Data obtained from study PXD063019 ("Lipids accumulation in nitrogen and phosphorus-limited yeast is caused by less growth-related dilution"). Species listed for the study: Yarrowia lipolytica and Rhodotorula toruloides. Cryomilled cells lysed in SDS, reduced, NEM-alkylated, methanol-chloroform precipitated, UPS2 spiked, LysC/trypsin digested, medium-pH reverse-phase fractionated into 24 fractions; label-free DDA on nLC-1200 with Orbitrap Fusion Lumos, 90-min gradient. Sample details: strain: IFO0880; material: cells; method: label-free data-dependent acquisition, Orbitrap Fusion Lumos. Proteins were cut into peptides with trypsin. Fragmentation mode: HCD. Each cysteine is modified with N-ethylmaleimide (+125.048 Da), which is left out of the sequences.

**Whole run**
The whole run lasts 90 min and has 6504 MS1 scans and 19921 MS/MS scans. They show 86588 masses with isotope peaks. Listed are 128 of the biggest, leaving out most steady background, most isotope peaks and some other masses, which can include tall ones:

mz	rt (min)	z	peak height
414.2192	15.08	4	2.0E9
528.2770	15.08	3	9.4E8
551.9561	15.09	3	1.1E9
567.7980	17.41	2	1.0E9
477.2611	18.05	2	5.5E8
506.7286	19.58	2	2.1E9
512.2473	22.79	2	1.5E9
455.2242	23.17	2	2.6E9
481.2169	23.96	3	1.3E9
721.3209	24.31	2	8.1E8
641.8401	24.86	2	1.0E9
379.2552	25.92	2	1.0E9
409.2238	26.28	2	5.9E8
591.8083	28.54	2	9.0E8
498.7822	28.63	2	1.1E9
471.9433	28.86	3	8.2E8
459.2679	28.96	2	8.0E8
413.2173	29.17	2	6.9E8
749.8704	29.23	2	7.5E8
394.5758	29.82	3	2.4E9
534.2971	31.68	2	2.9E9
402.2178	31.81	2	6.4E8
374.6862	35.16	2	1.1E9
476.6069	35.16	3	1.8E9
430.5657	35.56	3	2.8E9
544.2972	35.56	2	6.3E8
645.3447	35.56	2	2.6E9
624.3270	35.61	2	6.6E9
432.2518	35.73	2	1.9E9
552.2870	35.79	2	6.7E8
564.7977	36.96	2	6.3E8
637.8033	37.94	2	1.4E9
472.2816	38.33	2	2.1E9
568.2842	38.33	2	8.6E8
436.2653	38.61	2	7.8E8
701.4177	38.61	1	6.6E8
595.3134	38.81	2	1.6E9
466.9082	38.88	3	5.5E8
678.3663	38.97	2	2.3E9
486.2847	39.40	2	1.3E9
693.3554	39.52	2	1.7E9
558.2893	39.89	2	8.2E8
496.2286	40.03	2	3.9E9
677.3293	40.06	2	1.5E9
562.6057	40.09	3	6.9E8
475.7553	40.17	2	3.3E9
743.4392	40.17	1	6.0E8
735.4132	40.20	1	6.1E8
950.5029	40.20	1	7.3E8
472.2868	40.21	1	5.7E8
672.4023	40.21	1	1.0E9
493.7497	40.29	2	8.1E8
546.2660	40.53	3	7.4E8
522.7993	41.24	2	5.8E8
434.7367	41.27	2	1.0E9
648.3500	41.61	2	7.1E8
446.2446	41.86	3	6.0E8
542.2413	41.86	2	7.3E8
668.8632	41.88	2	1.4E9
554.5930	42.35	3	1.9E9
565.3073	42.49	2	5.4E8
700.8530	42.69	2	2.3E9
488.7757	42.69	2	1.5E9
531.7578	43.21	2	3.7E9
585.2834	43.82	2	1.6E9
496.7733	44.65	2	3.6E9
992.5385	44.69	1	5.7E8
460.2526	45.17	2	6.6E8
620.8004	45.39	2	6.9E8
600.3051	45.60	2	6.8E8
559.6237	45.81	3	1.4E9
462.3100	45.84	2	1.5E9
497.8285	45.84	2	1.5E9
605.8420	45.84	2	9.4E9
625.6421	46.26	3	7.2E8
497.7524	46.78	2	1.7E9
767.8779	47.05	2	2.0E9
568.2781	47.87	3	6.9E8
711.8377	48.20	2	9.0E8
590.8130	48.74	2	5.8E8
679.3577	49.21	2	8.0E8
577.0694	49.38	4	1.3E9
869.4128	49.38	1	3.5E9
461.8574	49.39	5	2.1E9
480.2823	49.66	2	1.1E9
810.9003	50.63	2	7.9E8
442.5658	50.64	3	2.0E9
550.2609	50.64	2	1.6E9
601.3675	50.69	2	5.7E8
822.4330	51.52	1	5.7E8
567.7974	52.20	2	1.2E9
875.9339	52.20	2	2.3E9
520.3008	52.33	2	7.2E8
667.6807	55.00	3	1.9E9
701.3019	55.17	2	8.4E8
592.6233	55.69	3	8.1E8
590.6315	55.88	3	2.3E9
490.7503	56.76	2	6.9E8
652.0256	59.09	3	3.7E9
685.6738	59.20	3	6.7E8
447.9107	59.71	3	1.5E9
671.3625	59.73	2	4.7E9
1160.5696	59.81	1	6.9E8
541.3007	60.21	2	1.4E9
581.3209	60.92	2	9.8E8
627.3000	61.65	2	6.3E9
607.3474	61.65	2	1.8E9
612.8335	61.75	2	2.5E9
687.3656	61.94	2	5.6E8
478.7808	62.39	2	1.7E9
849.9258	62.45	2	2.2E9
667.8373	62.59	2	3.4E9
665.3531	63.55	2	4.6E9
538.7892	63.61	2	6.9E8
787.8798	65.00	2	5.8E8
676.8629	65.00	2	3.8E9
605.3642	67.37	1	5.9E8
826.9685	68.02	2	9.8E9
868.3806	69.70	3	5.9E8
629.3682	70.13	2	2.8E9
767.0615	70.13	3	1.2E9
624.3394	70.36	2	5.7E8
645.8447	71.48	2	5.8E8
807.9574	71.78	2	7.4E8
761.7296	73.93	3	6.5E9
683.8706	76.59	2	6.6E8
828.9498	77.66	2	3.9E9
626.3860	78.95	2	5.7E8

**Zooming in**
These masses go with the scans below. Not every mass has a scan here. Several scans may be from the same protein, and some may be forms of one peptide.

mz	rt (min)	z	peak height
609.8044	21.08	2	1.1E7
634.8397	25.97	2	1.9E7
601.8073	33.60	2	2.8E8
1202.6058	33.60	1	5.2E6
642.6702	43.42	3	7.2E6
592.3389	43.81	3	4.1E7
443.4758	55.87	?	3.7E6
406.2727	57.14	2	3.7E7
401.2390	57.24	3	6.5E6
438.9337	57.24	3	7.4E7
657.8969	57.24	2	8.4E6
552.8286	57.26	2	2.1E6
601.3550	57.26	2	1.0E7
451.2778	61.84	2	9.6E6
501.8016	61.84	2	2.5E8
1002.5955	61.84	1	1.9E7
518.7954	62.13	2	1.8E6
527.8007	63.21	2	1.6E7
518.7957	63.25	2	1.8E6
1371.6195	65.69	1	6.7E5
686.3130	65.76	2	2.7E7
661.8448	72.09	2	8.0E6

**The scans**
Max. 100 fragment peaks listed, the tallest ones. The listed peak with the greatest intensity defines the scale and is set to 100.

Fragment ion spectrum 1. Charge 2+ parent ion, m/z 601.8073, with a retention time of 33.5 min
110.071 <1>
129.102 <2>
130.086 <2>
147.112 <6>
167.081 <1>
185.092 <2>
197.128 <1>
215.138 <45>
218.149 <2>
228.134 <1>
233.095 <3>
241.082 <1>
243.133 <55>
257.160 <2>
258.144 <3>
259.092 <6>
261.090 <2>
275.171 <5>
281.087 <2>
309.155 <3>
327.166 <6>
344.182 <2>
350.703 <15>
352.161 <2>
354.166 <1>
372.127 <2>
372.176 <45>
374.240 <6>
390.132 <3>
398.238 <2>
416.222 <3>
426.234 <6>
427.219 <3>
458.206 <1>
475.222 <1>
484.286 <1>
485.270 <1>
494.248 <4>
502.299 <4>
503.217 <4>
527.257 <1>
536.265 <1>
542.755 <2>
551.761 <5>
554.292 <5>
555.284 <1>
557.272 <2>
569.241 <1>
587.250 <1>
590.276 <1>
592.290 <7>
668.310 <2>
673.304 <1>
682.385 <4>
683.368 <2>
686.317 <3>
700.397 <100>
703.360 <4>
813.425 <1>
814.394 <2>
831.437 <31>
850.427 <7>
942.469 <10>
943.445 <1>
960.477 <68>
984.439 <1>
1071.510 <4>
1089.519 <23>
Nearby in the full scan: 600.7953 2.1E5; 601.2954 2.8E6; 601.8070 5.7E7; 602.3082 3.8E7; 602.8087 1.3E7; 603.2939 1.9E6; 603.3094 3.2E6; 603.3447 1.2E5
Identified fragments: 147.112 (y1), 275.171 (y2), 374.240 (y3), 502.299 (y4), 700.397 (y6), 350.703 (y6 2+), 831.437 (y7), 416.222 (y7 2+), 960.477 (y8), 1089.519 (y9), 243.133 (b2), 372.176 (b3), 503.217 (b4), 129.102 (y1-H2O), 130.086 (y1-NH3), 257.160 (y2-H2O), 258.144 (y2-NH3), 484.286 (y4-H2O), 485.270 (y4-NH3), 682.385 (y6-H2O), 683.368 (y6-NH3), 813.425 (y7-H2O), 942.469 (y8-H2O), 943.445 (y8-NH3), 1071.510 (y9-H2O), 354.166 (b3-H2O), 215.138 (a2), 344.182 (a3), 475.222 (a4), 228.134 (int QV), 233.095 (int EM-CO), 241.082 (int EE-H2O), 259.092 (int EE), 261.090 (int EM), 309.155 (int PTQ-H2O), 327.166 (int PTQ), 390.132 (int EEM), 426.234 (int PTQV), 458.206 (int MPTQ), 554.292 (int PTQVQ)
Putative peptide: IEEMPTQVQK (prob. 0.99)
Protein: Phosphoribosylaminoimidazole-succinocarboxamide synthase (FGENESH: predicted gene_1.763, A0A0K3C8G2)
Likely co-fragmented peptide: VDHFLENEAK/2 at m/z 601.29, with 218.149 (y2), 352.161 (b3), 590.276 (y5), 703.360 (y6), 850.427 (y7), 984.439 (b8)

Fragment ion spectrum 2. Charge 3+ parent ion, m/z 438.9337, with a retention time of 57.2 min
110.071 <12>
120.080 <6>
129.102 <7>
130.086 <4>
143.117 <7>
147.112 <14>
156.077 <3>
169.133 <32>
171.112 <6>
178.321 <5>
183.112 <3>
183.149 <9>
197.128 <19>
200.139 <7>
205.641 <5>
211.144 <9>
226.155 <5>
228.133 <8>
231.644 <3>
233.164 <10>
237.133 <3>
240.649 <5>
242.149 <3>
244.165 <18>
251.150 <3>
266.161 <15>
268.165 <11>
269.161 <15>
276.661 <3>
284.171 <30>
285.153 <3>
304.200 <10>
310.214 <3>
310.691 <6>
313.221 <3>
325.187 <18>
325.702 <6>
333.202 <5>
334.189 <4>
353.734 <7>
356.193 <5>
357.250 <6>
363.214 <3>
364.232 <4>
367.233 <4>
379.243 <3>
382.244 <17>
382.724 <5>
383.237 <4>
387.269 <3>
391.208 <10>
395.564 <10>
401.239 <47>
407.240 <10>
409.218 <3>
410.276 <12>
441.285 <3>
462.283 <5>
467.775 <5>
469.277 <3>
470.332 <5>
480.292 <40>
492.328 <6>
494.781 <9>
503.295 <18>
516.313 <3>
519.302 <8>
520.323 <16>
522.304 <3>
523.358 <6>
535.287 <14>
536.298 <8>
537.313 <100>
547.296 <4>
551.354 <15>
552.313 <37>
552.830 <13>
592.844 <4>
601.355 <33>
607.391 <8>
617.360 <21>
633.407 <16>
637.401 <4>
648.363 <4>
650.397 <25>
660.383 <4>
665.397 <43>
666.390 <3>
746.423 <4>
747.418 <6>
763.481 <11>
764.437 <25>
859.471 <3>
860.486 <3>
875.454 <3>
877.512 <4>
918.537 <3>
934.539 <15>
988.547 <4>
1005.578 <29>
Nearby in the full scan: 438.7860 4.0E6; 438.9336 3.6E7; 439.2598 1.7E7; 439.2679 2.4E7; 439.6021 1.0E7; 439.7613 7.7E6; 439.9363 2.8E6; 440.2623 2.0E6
Identified fragments: 147.112 (y1), 284.171 (y2), 383.237 (y3), 480.292 (y4), 240.649 (y4 2+), 537.313 (y5), 269.161 (y5 2+), 650.397 (y6), 325.702 (y6 2+), 764.437 (y7), 382.724 (y7 2+), 934.539 (y9), 467.775 (y9 2+), 1005.578 (y10), 503.295 (y10 2+), 552.830 (y11 2+), 601.355 (y12 2+), 401.239 (y12 3+), 211.144 (b2), 310.214 (b3), 551.354 (b6), 665.397 (b7), 129.102 (y1-H2O), 130.086 (y1-NH3), 266.161 (y2-H2O), 462.283 (y4-H2O), 747.418 (y7-NH3), 988.547 (y10-NH3), 494.781 (y10-NH3 2+), 592.844 (y12-NH3 2+), 183.149 (a2), 523.358 (a6), 637.401 (a7), 143.117 (int VA-CO), 169.133 (int PV-CO), 171.112 (int VA), 197.128 (int PV), 200.139 (int IN-CO), 228.133 (int IN), 237.133 (int VH), 242.149 (int AGI), 268.165 (int PVA), 285.153 (int GIN), 325.187 (int PVAG), 334.189 (int PVH), 356.193 (int AGIN), 367.233 (int IGPV), 391.208 (int GPVH), 552.313 (int PVAGIN), 110.071 (immonium H)
Putative peptide: IPVAGINIGPVHK (prob. 0.99)
Protein: Eukaryotic translation initiation factor 5B (FGENESH: predicted gene_5.522, A0A0K3CIQ8)

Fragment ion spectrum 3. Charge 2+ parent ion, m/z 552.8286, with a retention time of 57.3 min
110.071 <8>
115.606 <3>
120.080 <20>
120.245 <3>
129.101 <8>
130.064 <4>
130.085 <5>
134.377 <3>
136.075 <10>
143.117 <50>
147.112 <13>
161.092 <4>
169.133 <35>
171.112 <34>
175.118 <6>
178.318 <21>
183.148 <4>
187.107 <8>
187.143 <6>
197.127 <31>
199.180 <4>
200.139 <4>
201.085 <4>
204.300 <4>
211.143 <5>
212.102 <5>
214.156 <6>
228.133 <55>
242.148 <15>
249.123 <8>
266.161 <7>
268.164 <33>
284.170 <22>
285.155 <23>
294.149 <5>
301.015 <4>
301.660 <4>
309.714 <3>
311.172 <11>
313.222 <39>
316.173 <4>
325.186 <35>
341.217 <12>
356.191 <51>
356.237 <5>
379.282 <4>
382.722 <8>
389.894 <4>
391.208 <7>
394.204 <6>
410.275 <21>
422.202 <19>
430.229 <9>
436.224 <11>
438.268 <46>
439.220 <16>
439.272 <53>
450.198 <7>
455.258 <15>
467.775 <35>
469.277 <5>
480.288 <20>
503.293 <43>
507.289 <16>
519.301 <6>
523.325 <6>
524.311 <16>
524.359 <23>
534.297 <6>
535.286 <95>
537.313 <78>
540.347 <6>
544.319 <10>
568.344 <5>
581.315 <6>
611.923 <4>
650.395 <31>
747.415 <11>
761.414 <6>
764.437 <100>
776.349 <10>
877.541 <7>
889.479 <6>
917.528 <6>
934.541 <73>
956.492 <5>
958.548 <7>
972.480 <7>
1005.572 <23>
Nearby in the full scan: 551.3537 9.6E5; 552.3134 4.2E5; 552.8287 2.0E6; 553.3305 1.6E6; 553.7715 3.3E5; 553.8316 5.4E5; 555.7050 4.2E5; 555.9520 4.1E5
Compared with scan 2, the neutral mass is about 210.14 Da lighter. The two peak together, so the shorter may have broken off the longer in the ion source. Recurring here: scan 2's y5, y6, y7, y7 2+, y9, y9 2+, y10 and y10 2+. Moved by the same mass: scan 2's b6 to 341.217 (b4 here), b7 to 455.258 (b5 here).
Identified fragments: 147.112 (y1), 284.170 (y2), 480.288 (y4), 537.313 (y5), 650.395 (y6), 764.437 (y7), 382.722 (y7 2+), 934.541 (y9), 467.775 (y9 2+), 1005.572 (y10), 503.293 (y10 2+), 171.112 (b2), 228.133 (b3), 341.217 (b4), 455.258 (b5), 568.344 (b6), 958.548 (b10), 129.101 (y1-H2O), 130.085 (y1-NH3), 266.161 (y2-H2O), 747.415 (y7-NH3), 143.117 (a2), 200.139 (a3), 313.222 (a4), 540.347 (a6), 544.319 (prec-NH3 2+), 169.133 (int PV-CO), 197.127 (int PV), 242.148 (int AGI), 268.164 (int IGP), 285.155 (int GIN), 356.191 (int AGIN), 391.208 (int GPVH), 110.071 (immonium H)
Putative peptide: VAGINIGPVHK (prob. 0.99)
Protein: Eukaryotic translation initiation factor 5B (FGENESH: predicted gene_5.522, A0A0K3CIQ8)

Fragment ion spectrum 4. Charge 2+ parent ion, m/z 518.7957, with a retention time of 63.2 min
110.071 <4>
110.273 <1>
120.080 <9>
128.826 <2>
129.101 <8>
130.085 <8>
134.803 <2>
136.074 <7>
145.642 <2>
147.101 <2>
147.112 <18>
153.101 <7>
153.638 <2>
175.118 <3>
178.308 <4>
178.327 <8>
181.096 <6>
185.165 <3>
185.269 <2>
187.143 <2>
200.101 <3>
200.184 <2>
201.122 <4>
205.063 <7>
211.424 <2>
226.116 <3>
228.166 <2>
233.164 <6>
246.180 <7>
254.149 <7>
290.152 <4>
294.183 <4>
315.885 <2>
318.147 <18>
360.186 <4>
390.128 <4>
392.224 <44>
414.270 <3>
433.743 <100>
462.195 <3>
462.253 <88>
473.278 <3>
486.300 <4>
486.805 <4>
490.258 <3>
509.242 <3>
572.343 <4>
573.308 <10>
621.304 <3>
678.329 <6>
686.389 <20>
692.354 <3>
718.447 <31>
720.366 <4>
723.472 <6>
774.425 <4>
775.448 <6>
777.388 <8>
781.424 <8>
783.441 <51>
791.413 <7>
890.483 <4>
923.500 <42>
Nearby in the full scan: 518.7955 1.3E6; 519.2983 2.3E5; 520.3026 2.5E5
Identified fragments: 147.112 (y1), 246.180 (y2), 573.308 (y4), 686.389 (y5), 783.441 (y6), 392.224 (y6 2+), 433.743 (y7 2+), 923.500 (y8), 462.253 (y8 2+), 254.149 (b3), 692.354 (b6), 791.413 (b7), 890.483 (b8), 129.101 (y1-H2O), 130.085 (y1-NH3), 153.101 (b2-H2O), 181.096 (int T[-18.0106]P), 294.183 (int T[-18.0106]PL)
Putative peptide: IGT[-18.0106]PLCVVK (prob. 0.85); something else (prob. 0.15)
Protein: Eukaryotic translation initiation factor 5B (FGENESH: predicted gene_5.522, A0A0K3CIQ8)

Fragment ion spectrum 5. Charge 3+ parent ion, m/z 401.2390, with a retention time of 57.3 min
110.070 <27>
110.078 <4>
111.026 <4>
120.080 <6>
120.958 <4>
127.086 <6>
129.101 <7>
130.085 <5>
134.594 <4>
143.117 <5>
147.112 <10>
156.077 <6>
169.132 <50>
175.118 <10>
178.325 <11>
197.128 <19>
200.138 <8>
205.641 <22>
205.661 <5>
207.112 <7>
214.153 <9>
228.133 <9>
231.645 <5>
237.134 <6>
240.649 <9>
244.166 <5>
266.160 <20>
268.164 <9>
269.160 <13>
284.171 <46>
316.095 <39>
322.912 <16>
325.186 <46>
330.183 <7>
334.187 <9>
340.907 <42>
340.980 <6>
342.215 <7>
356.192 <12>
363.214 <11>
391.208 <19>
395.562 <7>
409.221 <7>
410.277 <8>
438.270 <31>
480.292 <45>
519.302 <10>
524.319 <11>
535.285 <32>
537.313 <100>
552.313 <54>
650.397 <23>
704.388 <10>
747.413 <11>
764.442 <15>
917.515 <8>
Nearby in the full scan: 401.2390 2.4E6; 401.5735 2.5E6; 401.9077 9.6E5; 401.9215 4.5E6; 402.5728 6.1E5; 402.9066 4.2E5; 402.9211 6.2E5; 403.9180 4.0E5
Against scan 3, the neutral mass is about 97.05 Da heavier. The two peak together, so the shorter may have broken off the longer in the ion source. The peaks in common include scan 3's y1, y2, y4, y5, y6 and y7. Moved by the same mass: that scan's b2 to 268.164 (b3 here), b3 to 325.186 (b4 here), b4 to 438.270 (b5 here), b5 to 552.313 (b6 here).
Identified fragments: 147.112 (y1), 284.171 (y2), 480.292 (y4), 240.649 (y4 2+), 537.313 (y5), 269.160 (y5 2+), 650.397 (y6), 764.442 (y7), 197.128 (b2), 268.164 (b3), 325.186 (b4), 438.270 (b5), 552.313 (b6), 129.101 (y1-H2O), 130.085 (y1-NH3), 266.160 (y2-H2O), 747.413 (y7-NH3), 917.515 (y9-NH3), 535.285 (b6-NH3), 519.302 (b11-H2O 2+), 169.132 (a2), 410.277 (a5), 524.319 (a6), 395.562 (prec-NH3 3+), 200.138 (int IN-CO), 228.133 (int IN), 237.134 (int VH), 334.187 (int PVH), 356.192 (int AGIN), 391.208 (int GPVH), 110.070 (immonium H)
Putative peptide: PVAGINIGPVHK (prob. 0.99)
Protein: Eukaryotic translation initiation factor 5B (FGENESH: predicted gene_5.522, A0A0K3CIQ8)

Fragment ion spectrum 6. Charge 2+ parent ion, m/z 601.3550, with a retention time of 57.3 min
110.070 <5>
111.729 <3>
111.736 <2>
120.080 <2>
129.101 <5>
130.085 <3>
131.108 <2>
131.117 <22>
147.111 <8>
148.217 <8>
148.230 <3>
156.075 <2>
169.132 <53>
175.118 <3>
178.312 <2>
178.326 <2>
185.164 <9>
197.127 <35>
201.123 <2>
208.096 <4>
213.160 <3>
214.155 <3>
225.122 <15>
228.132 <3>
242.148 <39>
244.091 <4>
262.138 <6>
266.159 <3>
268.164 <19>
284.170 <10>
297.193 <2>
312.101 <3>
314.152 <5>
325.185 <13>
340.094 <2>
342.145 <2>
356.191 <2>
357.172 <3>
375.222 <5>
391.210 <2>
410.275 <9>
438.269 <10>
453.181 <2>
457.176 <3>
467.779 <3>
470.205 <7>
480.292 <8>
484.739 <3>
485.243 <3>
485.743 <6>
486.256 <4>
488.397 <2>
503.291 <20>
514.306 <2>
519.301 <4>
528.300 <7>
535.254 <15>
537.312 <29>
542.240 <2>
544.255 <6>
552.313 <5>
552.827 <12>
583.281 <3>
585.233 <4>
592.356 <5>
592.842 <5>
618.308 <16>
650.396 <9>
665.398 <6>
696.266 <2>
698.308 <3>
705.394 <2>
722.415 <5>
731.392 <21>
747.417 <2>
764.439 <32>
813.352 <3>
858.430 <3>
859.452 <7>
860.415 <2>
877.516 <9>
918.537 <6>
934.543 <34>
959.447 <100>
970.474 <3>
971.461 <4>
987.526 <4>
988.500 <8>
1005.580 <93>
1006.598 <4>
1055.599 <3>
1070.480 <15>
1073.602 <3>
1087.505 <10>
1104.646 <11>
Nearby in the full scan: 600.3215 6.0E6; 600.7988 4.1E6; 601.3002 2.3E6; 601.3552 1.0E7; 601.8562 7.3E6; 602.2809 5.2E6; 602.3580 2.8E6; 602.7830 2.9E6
The same neutral mass as scan 5, in a different charge state and at about the same time. The peaks in common include that scan's b5, b6, y1, y2, y4, y5, y6 and y7.
Identified fragments: 147.111 (y1), 284.170 (y2), 480.292 (y4), 537.312 (y5), 650.396 (y6), 764.439 (y7), 877.516 (y8), 934.543 (y9), 467.779 (y9 2+), 1005.580 (y10), 503.291 (y10 2+), 1104.646 (y11), 552.827 (y11 2+), 197.127 (b2), 268.164 (b3), 325.185 (b4), 438.269 (b5), 552.313 (b6), 665.398 (b7), 722.415 (b8), 918.537 (b10), 1055.599 (b11), 528.300 (b11 2+), 129.101 (y1-H2O), 130.085 (y1-NH3), 266.159 (y2-H2O), 747.417 (y7-NH3), 705.394 (b8-NH3), 519.301 (b11-H2O 2+), 169.132 (a2), 297.193 (a4), 410.275 (a5), 592.356 (prec-H2O 2+), 592.842 (prec-NH3 2+), 228.132 (int IN), 242.148 (int AGI), 356.191 (int AGIN), 391.210 (int GPVH), 110.070 (immonium H)
Putative peptide: PVAGINIGPVHK (prob. 0.99)
Protein: Eukaryotic translation initiation factor 5B (FGENESH: predicted gene_5.522, A0A0K3CIQ8)

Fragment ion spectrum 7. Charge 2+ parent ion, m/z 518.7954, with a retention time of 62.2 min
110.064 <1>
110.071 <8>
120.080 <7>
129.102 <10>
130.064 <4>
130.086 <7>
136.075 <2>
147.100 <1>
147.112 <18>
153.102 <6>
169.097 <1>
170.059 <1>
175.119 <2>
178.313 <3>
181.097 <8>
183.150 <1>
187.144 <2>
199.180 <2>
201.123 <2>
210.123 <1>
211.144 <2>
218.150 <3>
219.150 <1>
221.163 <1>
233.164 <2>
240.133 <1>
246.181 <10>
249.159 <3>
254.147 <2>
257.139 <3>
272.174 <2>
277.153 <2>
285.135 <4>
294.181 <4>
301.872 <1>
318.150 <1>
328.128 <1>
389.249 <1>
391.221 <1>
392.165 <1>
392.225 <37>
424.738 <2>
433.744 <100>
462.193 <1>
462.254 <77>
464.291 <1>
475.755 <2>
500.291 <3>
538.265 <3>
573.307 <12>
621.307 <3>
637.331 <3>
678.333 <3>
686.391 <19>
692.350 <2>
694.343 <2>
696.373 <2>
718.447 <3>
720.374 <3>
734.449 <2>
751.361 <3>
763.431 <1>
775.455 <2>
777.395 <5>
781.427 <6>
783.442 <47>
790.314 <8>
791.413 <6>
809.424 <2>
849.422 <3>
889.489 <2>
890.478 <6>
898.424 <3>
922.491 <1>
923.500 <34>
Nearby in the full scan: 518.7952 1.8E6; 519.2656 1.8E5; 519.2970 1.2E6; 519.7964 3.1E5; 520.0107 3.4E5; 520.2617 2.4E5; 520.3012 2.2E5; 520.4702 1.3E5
The same precursor as scan 4. Recurring here: scan 4's y2, y4, y5, y6, y6 2+, y7 2+, y8 and y8 2+.
Identified fragments: 147.112 (y1), 246.181 (y2), 573.307 (y4), 686.391 (y5), 783.442 (y6), 392.225 (y6 2+), 433.744 (y7 2+), 923.500 (y8), 462.254 (y8 2+), 254.147 (b3), 464.291 (b5), 692.350 (b6), 791.413 (b7), 890.478 (b8), 129.102 (y1-H2O), 130.086 (y1-NH3), 424.738 (y7-H2O 2+), 153.102 (b2-H2O), 181.097 (int T[-18.0106]P), 183.150 (int PL-CO), 211.144 (int PL), 294.181 (int T[-18.0106]PL), 538.265 (int PLCV)
Putative peptide: IGT[-18.0106]PLCVVK (prob. 0.80); something else (prob. 0.20)
Protein: Eukaryotic translation initiation factor 5B (FGENESH: predicted gene_5.522, A0A0K3CIQ8), if the peptide is right

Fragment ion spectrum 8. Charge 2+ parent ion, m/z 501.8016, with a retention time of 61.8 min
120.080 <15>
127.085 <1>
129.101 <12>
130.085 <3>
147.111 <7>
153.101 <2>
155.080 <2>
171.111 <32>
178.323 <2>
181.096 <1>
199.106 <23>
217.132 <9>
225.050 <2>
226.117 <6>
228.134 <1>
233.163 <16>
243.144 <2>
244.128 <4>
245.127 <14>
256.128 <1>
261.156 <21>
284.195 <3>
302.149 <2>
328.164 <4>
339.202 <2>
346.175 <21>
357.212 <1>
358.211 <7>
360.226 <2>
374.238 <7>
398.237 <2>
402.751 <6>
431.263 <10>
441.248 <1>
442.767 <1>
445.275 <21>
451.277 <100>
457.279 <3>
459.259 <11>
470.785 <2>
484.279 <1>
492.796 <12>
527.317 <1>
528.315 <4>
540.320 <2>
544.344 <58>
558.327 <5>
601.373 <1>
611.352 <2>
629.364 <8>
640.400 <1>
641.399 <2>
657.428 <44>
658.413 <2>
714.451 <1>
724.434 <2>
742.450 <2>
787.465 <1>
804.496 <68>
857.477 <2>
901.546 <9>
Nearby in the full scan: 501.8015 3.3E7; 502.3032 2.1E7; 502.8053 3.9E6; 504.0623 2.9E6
Identified fragments: 147.111 (y1), 261.156 (y2), 374.238 (y3), 445.275 (y4), 544.344 (y5), 657.428 (y6), 804.496 (y7), 402.751 (y7 2+), 901.546 (y8), 451.277 (y8 2+), 199.106 (b2), 346.175 (b3), 459.259 (b4), 558.327 (b5), 629.364 (b6), 742.450 (b7), 129.101 (y1-H2O), 130.085 (y1-NH3), 243.144 (y2-H2O), 244.128 (y2-NH3), 357.212 (y3-NH3), 527.317 (y5-NH3), 640.400 (y6-NH3), 787.465 (y7-NH3), 442.767 (y8-NH3 2+), 181.096 (b2-H2O), 328.164 (b3-H2O), 441.248 (b4-H2O), 540.320 (b5-H2O), 611.352 (b6-H2O), 724.434 (b7-H2O), 171.111 (a2), 431.263 (a4), 601.373 (a6), 714.451 (a7), 492.796 (prec-H2O 2+), 217.132 (int PF-CO), 228.134 (int LN), 245.127 (int PF), 284.195 (int IVA), 358.211 (int PFI), 360.226 (int FIV), 398.237 (int VALN), 457.279 (int PFIV), 528.315 (int PFIVA), 641.399 (int PFIVAL), 120.080 (immonium F)
Putative peptide: TPFIVALNK (prob. 0.99)
Protein: Eukaryotic translation initiation factor 5B (FGENESH: predicted gene_5.522, A0A0K3CIQ8)

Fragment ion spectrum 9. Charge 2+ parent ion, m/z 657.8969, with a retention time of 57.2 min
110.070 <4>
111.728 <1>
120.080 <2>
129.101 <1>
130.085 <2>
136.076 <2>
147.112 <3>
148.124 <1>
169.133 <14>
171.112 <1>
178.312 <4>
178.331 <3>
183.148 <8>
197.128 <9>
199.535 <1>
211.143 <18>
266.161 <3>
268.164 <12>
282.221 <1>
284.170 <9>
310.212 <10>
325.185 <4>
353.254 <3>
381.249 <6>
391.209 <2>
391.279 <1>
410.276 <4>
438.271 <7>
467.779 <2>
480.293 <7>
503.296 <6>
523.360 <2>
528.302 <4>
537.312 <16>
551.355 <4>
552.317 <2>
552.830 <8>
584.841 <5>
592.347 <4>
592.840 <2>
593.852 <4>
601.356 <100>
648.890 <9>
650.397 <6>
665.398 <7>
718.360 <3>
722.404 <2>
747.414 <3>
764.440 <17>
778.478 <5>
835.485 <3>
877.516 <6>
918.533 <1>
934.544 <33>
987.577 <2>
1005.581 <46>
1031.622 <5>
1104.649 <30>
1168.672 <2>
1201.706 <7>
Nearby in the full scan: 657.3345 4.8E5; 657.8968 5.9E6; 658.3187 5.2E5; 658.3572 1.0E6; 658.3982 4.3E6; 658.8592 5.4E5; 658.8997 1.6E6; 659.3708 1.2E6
Same neutral mass as scan 2, at another charge and at about the same time. The peaks in common include that scan's y6, y7, y9, y9 2+, y10, y10 2+, y11 2+ and y12 2+.
Identified fragments: 147.112 (y1), 284.170 (y2), 480.293 (y4), 537.312 (y5), 650.397 (y6), 764.440 (y7), 877.516 (y8), 934.544 (y9), 467.779 (y9 2+), 1005.581 (y10), 503.296 (y10 2+), 1104.649 (y11), 552.830 (y11 2+), 1201.706 (y12), 601.356 (y12 2+), 211.143 (b2), 310.212 (b3), 381.249 (b4), 438.271 (b5), 551.355 (b6), 665.398 (b7), 778.478 (b8), 1031.622 (b11), 1168.672 (b12), 584.841 (b12 2+), 129.101 (y1-H2O), 130.085 (y1-NH3), 266.161 (y2-H2O), 747.414 (y7-NH3), 592.840 (y12-NH3 2+), 183.148 (a2), 282.221 (a3), 353.254 (a4), 410.276 (a5), 523.360 (a6), 648.890 (prec-H2O 2+), 169.133 (int PV-CO), 171.112 (int VA), 197.128 (int PV), 268.164 (int PVA), 325.185 (int PVAG), 391.209 (int GPVH), 552.317 (int PVAGIN), 110.070 (immonium H)
Putative peptide: IPVAGINIGPVHK (prob. 0.99)
Protein: Eukaryotic translation initiation factor 5B (FGENESH: predicted gene_5.522, A0A0K3CIQ8)

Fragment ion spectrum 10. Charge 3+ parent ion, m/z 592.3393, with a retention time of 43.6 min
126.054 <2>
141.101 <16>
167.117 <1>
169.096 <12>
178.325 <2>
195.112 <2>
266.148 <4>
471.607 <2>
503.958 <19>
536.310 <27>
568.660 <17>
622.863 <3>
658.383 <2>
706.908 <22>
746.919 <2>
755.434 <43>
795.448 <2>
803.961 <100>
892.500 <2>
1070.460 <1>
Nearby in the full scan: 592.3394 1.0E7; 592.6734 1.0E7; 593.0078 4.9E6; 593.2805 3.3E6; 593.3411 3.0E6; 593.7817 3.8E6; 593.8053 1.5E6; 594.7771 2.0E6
Identified fragments: 795.448 (y9), 892.500 (y10), 622.863 (y13 2+), 658.383 (y14 2+), 706.908 (y15 2+), 755.434 (y16 2+), 503.958 (y16 3+), 803.961 (y17 2+), 536.310 (y17 3+), 568.660 (y18 3+), 169.096 (b2), 266.148 (b3), 746.919 (y16-NH3 2+), 141.101 (a2), 167.117 (int PP-CO), 195.112 (int PP)
Putative peptide: APPPPAPVRPGAPPAIGGR (prob. 0.90)
Protein: a variant or close relative of RHTO0S03e01640g1_1 (RHTO0S_03e01640g, A0A061AKA8)

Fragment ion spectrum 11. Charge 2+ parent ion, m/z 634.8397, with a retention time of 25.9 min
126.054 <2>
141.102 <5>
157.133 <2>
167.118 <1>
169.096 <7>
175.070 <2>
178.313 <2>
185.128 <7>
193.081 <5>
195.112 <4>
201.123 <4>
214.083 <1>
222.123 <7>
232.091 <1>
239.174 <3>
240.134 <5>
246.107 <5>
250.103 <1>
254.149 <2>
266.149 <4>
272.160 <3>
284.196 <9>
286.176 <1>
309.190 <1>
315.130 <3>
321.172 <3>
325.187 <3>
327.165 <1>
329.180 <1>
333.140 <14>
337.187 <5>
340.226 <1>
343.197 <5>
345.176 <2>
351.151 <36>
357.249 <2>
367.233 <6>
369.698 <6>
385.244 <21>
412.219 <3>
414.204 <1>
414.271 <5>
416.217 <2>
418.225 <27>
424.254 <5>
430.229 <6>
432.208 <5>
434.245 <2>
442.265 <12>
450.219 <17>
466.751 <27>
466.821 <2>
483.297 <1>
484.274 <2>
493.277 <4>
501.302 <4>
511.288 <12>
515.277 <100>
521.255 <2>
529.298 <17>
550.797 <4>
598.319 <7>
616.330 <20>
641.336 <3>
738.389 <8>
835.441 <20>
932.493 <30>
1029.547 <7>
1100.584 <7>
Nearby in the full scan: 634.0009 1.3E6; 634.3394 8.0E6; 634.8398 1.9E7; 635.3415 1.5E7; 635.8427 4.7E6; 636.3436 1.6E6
Identified fragments: 641.336 (y6), 321.172 (y6 2+), 738.389 (y7), 369.698 (y7 2+), 835.441 (y8), 418.225 (y8 2+), 932.493 (y9), 466.751 (y9 2+), 1029.547 (y10), 515.277 (y10 2+), 1100.584 (y11), 550.797 (y11 2+), 169.096 (b2), 240.134 (b3), 337.187 (b4), 222.123 (b3-H2O), 141.102 (a2), 309.190 (a4), 167.118 (int PP-CO), 195.112 (int PP), 266.149 (int PAP)
Putative peptide: APAPPPPPPASNR (prob. 0.99)
Protein: RHTO0S03e01640g1_1 (RHTO0S_03e01640g, A0A061AKA8)

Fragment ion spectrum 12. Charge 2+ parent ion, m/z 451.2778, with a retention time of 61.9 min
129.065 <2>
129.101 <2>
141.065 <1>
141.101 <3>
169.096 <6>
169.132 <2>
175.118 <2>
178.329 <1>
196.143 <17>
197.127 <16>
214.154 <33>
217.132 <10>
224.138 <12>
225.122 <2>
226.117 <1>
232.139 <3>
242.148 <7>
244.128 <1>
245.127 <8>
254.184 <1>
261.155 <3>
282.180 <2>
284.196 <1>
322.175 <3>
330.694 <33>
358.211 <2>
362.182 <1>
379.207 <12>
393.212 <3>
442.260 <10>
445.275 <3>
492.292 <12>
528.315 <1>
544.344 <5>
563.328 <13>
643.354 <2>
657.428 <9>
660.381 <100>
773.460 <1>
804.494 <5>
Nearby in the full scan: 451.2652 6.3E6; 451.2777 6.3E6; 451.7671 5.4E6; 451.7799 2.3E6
Compared with scan 8, the neutral mass is about 101.05 Da lighter. The two peak together, so the shorter may have broken off the longer in the ion source. Shared peaks include that scan's y2, y4, y5, y6 and y7. Shifted by that mass: that scan's b3 to 245.127 (b2 here), b4 to 358.211 (b3 here), b6 to 528.315 (b5 here).
Identified fragments: 261.155 (y2), 445.275 (y4), 544.344 (y5), 657.428 (y6), 804.494 (y7), 245.127 (b2), 358.211 (b3), 528.315 (b5), 129.101 (y1-H2O), 244.128 (y2-NH3), 217.132 (a2)
Putative peptide: PFIVALNK (prob. 0.90)
Protein: Eukaryotic translation initiation factor 5B (FGENESH: predicted gene_5.522, A0A0K3CIQ8)

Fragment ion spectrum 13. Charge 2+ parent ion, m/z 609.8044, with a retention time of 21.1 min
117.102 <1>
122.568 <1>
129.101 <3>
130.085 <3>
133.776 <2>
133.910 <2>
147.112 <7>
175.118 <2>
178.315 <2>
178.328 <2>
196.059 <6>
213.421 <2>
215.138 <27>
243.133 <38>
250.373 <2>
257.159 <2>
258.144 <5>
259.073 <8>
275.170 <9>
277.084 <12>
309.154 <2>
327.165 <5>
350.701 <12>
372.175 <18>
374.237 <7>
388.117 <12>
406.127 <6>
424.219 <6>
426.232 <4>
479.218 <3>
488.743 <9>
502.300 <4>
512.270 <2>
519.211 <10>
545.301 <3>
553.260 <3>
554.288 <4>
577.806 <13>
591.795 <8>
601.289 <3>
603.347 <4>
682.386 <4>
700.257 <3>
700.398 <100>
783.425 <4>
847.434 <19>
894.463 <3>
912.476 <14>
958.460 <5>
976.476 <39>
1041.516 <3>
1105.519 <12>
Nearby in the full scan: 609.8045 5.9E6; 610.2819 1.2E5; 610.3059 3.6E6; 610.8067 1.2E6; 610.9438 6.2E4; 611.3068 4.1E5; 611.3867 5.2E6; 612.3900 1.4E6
Against scan 1, the neutral mass is about 15.99 Da heavier. The peaks in common include scan 1's b2, b3, y1, y2, y3, y4, y6 and y6 2+. Shifted by that mass, divided by the ion's charge: scan 1's b4 to 519.211, y7 to 847.434, y7 2+ to 424.219, y8 to 976.476, y9 to 1105.519.
Identified fragments: 147.112 (y1), 275.170 (y2), 374.237 (y3), 502.300 (y4), 603.347 (y5), 700.398 (y6), 350.701 (y6 2+), 847.434 (y7), 424.219 (y7 2+), 976.476 (y8), 488.743 (y8 2+), 1105.519 (y9), 553.260 (y9 2+), 243.133 (b2), 372.175 (b3), 519.211 (b4), 129.101 (y1-H2O), 130.085 (y1-NH3), 257.159 (y2-H2O), 258.144 (y2-NH3), 682.386 (y6-H2O), 912.476 (y8-CH4SO), 958.460 (y8-H2O), 1041.516 (y9-CH4SO), 215.138 (a2), 577.806 (prec-CH4SO 2+), 601.289 (prec-NH3 2+), 259.073 (int EM[+15.9949]-H2O), 277.084 (int EM[+15.9949]), 309.154 (int PTQ-H2O), 327.165 (int PTQ), 388.117 (int EEM[+15.9949]-H2O), 406.127 (int EEM[+15.9949]), 426.232 (int PTQV), 554.288 (int PTQVQ)
Putative peptide: IEEM[+15.9949]PTQVQK (prob. 0.99)
Protein: Phosphoribosylaminoimidazole-succinocarboxamide synthase (FGENESH: predicted gene_1.763, A0A0K3C8G2)

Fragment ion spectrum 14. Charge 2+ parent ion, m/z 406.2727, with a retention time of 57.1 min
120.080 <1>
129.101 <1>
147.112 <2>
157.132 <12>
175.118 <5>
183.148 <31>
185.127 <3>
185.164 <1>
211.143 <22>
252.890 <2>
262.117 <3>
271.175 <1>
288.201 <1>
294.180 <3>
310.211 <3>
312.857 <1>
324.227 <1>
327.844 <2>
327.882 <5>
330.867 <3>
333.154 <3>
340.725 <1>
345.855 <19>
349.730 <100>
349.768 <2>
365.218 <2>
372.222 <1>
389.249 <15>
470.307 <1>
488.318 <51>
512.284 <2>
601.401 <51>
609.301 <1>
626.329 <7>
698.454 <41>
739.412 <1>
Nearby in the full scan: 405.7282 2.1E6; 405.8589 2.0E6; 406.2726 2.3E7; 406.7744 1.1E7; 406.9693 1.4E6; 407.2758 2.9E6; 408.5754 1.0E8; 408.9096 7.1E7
Identified fragments: 175.118 (y1), 288.201 (y2), 389.249 (y3), 488.318 (y4), 601.401 (y5), 698.454 (y6), 349.730 (y6 2+), 211.143 (b2), 324.227 (b3), 271.175 (y2-NH3), 372.222 (y3-NH3), 470.307 (y4-H2O), 340.725 (y6-H2O 2+), 183.148 (a2), 310.211 (int PLV)
Putative peptide: IPLVTIR (prob. 0.95)
Protein: RHTO0S03e01640g1_1 (RHTO0S_03e01640g, A0A061AKA8)

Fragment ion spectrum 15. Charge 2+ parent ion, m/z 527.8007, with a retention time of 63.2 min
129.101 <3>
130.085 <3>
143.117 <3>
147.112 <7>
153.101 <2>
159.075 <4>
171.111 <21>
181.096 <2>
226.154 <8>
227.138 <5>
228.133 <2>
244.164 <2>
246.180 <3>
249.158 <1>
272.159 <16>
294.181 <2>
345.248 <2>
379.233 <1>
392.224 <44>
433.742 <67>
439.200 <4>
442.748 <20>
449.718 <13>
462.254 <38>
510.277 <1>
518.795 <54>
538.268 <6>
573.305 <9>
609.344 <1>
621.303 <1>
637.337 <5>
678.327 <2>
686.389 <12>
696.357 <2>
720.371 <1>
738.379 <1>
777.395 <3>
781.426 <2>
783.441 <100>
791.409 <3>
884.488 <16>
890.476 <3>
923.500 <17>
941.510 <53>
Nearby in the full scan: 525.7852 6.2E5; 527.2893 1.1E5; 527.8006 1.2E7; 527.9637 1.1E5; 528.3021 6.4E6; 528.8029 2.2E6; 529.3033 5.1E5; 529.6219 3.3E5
Relative to scan 4, this peptide measures about 18.01 Da heavier. Recurring here: that scan's y1, y2, y4, y5, y6 and y6 2+. Moved by the same mass, divided by the ion's charge: that scan's b3 to 272.159, y7 2+ to 442.748, y8 to 941.510.
Identified fragments: 147.112 (y1), 246.180 (y2), 345.248 (y3), 573.305 (y4), 686.389 (y5), 783.441 (y6), 392.224 (y6 2+), 884.488 (y7), 442.748 (y7 2+), 941.510 (y8), 171.111 (b2), 272.159 (b3), 129.101 (y1-H2O), 130.085 (y1-NH3), 433.742 (y7-H2O 2+), 923.500 (y8-H2O), 462.254 (y8-H2O 2+), 153.101 (b2-H2O), 791.409 (b7-H2O), 890.476 (b8-H2O), 143.117 (a2), 244.164 (a3), 518.795 (prec-H2O 2+), 159.075 (int GT), 439.200 (int PLC), 538.268 (int PLCV), 637.337 (int PLCVV)
Putative peptide: IGTPLCVVK (prob. 0.99)
Protein: Eukaryotic translation initiation factor 5B (FGENESH: predicted gene_5.522, A0A0K3CIQ8)

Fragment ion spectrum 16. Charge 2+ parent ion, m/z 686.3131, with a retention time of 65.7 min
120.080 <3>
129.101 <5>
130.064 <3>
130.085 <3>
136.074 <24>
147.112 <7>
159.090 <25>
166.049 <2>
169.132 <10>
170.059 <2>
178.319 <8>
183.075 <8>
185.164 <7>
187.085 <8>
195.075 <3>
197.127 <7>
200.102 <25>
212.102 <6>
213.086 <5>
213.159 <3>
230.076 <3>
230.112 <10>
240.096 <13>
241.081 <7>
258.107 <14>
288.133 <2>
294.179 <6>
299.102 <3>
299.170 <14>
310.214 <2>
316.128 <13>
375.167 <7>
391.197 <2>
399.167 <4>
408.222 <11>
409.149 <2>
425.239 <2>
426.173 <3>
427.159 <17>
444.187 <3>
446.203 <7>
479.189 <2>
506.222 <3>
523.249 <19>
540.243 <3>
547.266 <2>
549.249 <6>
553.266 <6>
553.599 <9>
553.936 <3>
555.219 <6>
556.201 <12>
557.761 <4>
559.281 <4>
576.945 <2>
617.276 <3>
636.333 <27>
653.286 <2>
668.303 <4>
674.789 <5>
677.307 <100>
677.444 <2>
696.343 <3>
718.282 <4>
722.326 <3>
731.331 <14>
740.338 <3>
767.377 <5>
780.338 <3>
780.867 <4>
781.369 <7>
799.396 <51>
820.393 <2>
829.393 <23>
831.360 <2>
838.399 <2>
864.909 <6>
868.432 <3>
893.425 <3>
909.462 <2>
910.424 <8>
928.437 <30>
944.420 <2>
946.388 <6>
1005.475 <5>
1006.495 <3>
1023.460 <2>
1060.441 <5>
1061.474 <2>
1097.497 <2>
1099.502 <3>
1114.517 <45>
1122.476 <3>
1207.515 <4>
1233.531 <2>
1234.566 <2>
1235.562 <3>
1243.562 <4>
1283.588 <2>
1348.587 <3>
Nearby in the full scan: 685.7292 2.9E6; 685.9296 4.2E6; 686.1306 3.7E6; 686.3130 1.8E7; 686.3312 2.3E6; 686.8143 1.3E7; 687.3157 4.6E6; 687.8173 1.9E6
Identified fragments: 147.112 (y1), 294.179 (y2), 408.222 (y3), 523.249 (y4), 636.333 (y5), 799.396 (y6), 928.437 (y7), 1114.517 (y8), 557.761 (y8 2+), 1243.562 (y9), 258.107 (b2), 444.187 (b3), 129.101 (y1-H2O), 130.085 (y1-NH3), 391.197 (y3-NH3), 506.222 (y4-NH3), 910.424 (y7-H2O), 1097.497 (y8-NH3), 549.249 (y8-NH3 2+), 240.096 (b2-H2O), 241.081 (b2-NH3), 426.173 (b3-H2O), 427.159 (b3-NH3), 555.219 (b4-H2O), 556.201 (b4-NH3), 718.282 (b5-H2O), 831.360 (b6-H2O), 946.388 (b7-H2O), 1060.441 (b8-H2O), 230.112 (a2), 677.307 (prec-H2O 2+), 230.076 (int DN), 288.133 (int EW-CO), 316.128 (int EW), 479.189 (int WEY), 120.080 (immonium F), 136.074 (immonium Y), 159.090 (immonium W)
Putative peptide: QEWEYLDNFK (prob. 0.99)
Protein: BY PROTMAP: gi|647401265|emb|CDR47393.1| RHTO0S14e02982g1_1 [Rhodosporidium toruloides] (FGENESH: predicted gene_2.623, A0A0K3C9P1)

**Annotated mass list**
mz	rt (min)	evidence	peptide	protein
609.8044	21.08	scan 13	IEEM[+15.9949]PTQVQK	Phosphoribosylaminoimidazole-succinocarboxamide synthase (A0A0K3C8G2)
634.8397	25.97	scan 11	APAPPPPPPASNR	RHTO0S03e01640g1_1 (A0A061AKA8)
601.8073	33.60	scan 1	IEEMPTQVQK	Phosphoribosylaminoimidazole-succinocarboxamide synthase (A0A0K3C8G2)
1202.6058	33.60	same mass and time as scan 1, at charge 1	IEEMPTQVQK	Phosphoribosylaminoimidazole-succinocarboxamide synthase (A0A0K3C8G2)
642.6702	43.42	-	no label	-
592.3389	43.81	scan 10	APPPPAPVRPGAPPAIGGR	a variant or close relative of RHTO0S03e01640g1_1 (A0A061AKA8)
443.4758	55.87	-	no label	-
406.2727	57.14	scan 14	IPLVTIR	RHTO0S03e01640g1_1 (A0A061AKA8)
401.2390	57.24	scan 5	PVAGINIGPVHK	Eukaryotic translation initiation factor 5B (A0A0K3CIQ8)
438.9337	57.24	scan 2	IPVAGINIGPVHK	Eukaryotic translation initiation factor 5B (A0A0K3CIQ8)
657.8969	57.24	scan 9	IPVAGINIGPVHK	Eukaryotic translation initiation factor 5B (A0A0K3CIQ8)
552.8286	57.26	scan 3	VAGINIGPVHK	Eukaryotic translation initiation factor 5B (A0A0K3CIQ8)
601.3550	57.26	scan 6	PVAGINIGPVHK	Eukaryotic translation initiation factor 5B (A0A0K3CIQ8)
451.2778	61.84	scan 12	PFIVALNK	Eukaryotic translation initiation factor 5B (A0A0K3CIQ8)
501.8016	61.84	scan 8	TPFIVALNK	Eukaryotic translation initiation factor 5B (A0A0K3CIQ8)
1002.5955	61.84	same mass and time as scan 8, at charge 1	TPFIVALNK	Eukaryotic translation initiation factor 5B (A0A0K3CIQ8)
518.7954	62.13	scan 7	IGT[-18.0106]PLCVVK (uncertain)	Eukaryotic translation initiation factor 5B (A0A0K3CIQ8), if the peptide is right
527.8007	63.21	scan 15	IGTPLCVVK	Eukaryotic translation initiation factor 5B (A0A0K3CIQ8)
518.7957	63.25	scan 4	IGT[-18.0106]PLCVVK	Eukaryotic translation initiation factor 5B (A0A0K3CIQ8)
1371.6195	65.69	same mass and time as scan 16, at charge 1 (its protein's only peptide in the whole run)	QEWEYLDNFK	BY PROTMAP: gi|647401265|emb|CDR47393.1| RHTO0S14e02982g1_1 [Rhodosporidium toruloides] (A0A0K3C9P1) (rests on one peptide)
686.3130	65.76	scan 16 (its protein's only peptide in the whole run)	QEWEYLDNFK	BY PROTMAP: gi|647401265|emb|CDR47393.1| RHTO0S14e02982g1_1 [Rhodosporidium toruloides] (A0A0K3C9P1) (rests on one peptide)
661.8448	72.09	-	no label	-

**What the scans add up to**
- Scans 2, 3, 4, 5, 6, 8, 9, 12 and 15: 6 peptides of Eukaryotic translation initiation factor 5B (FGENESH: predicted gene_5.522, A0A0K3CIQ8). These scans cover residues 746-754, 1002-1014 and 1118-1126 of its 1227 residues. Scan 7 may belong here too.
- Scans 10, 11 and 14: 3 peptides of RHTO0S03e01640g1_1 (RHTO0S_03e01640g, A0A061AKA8) or of its close relatives.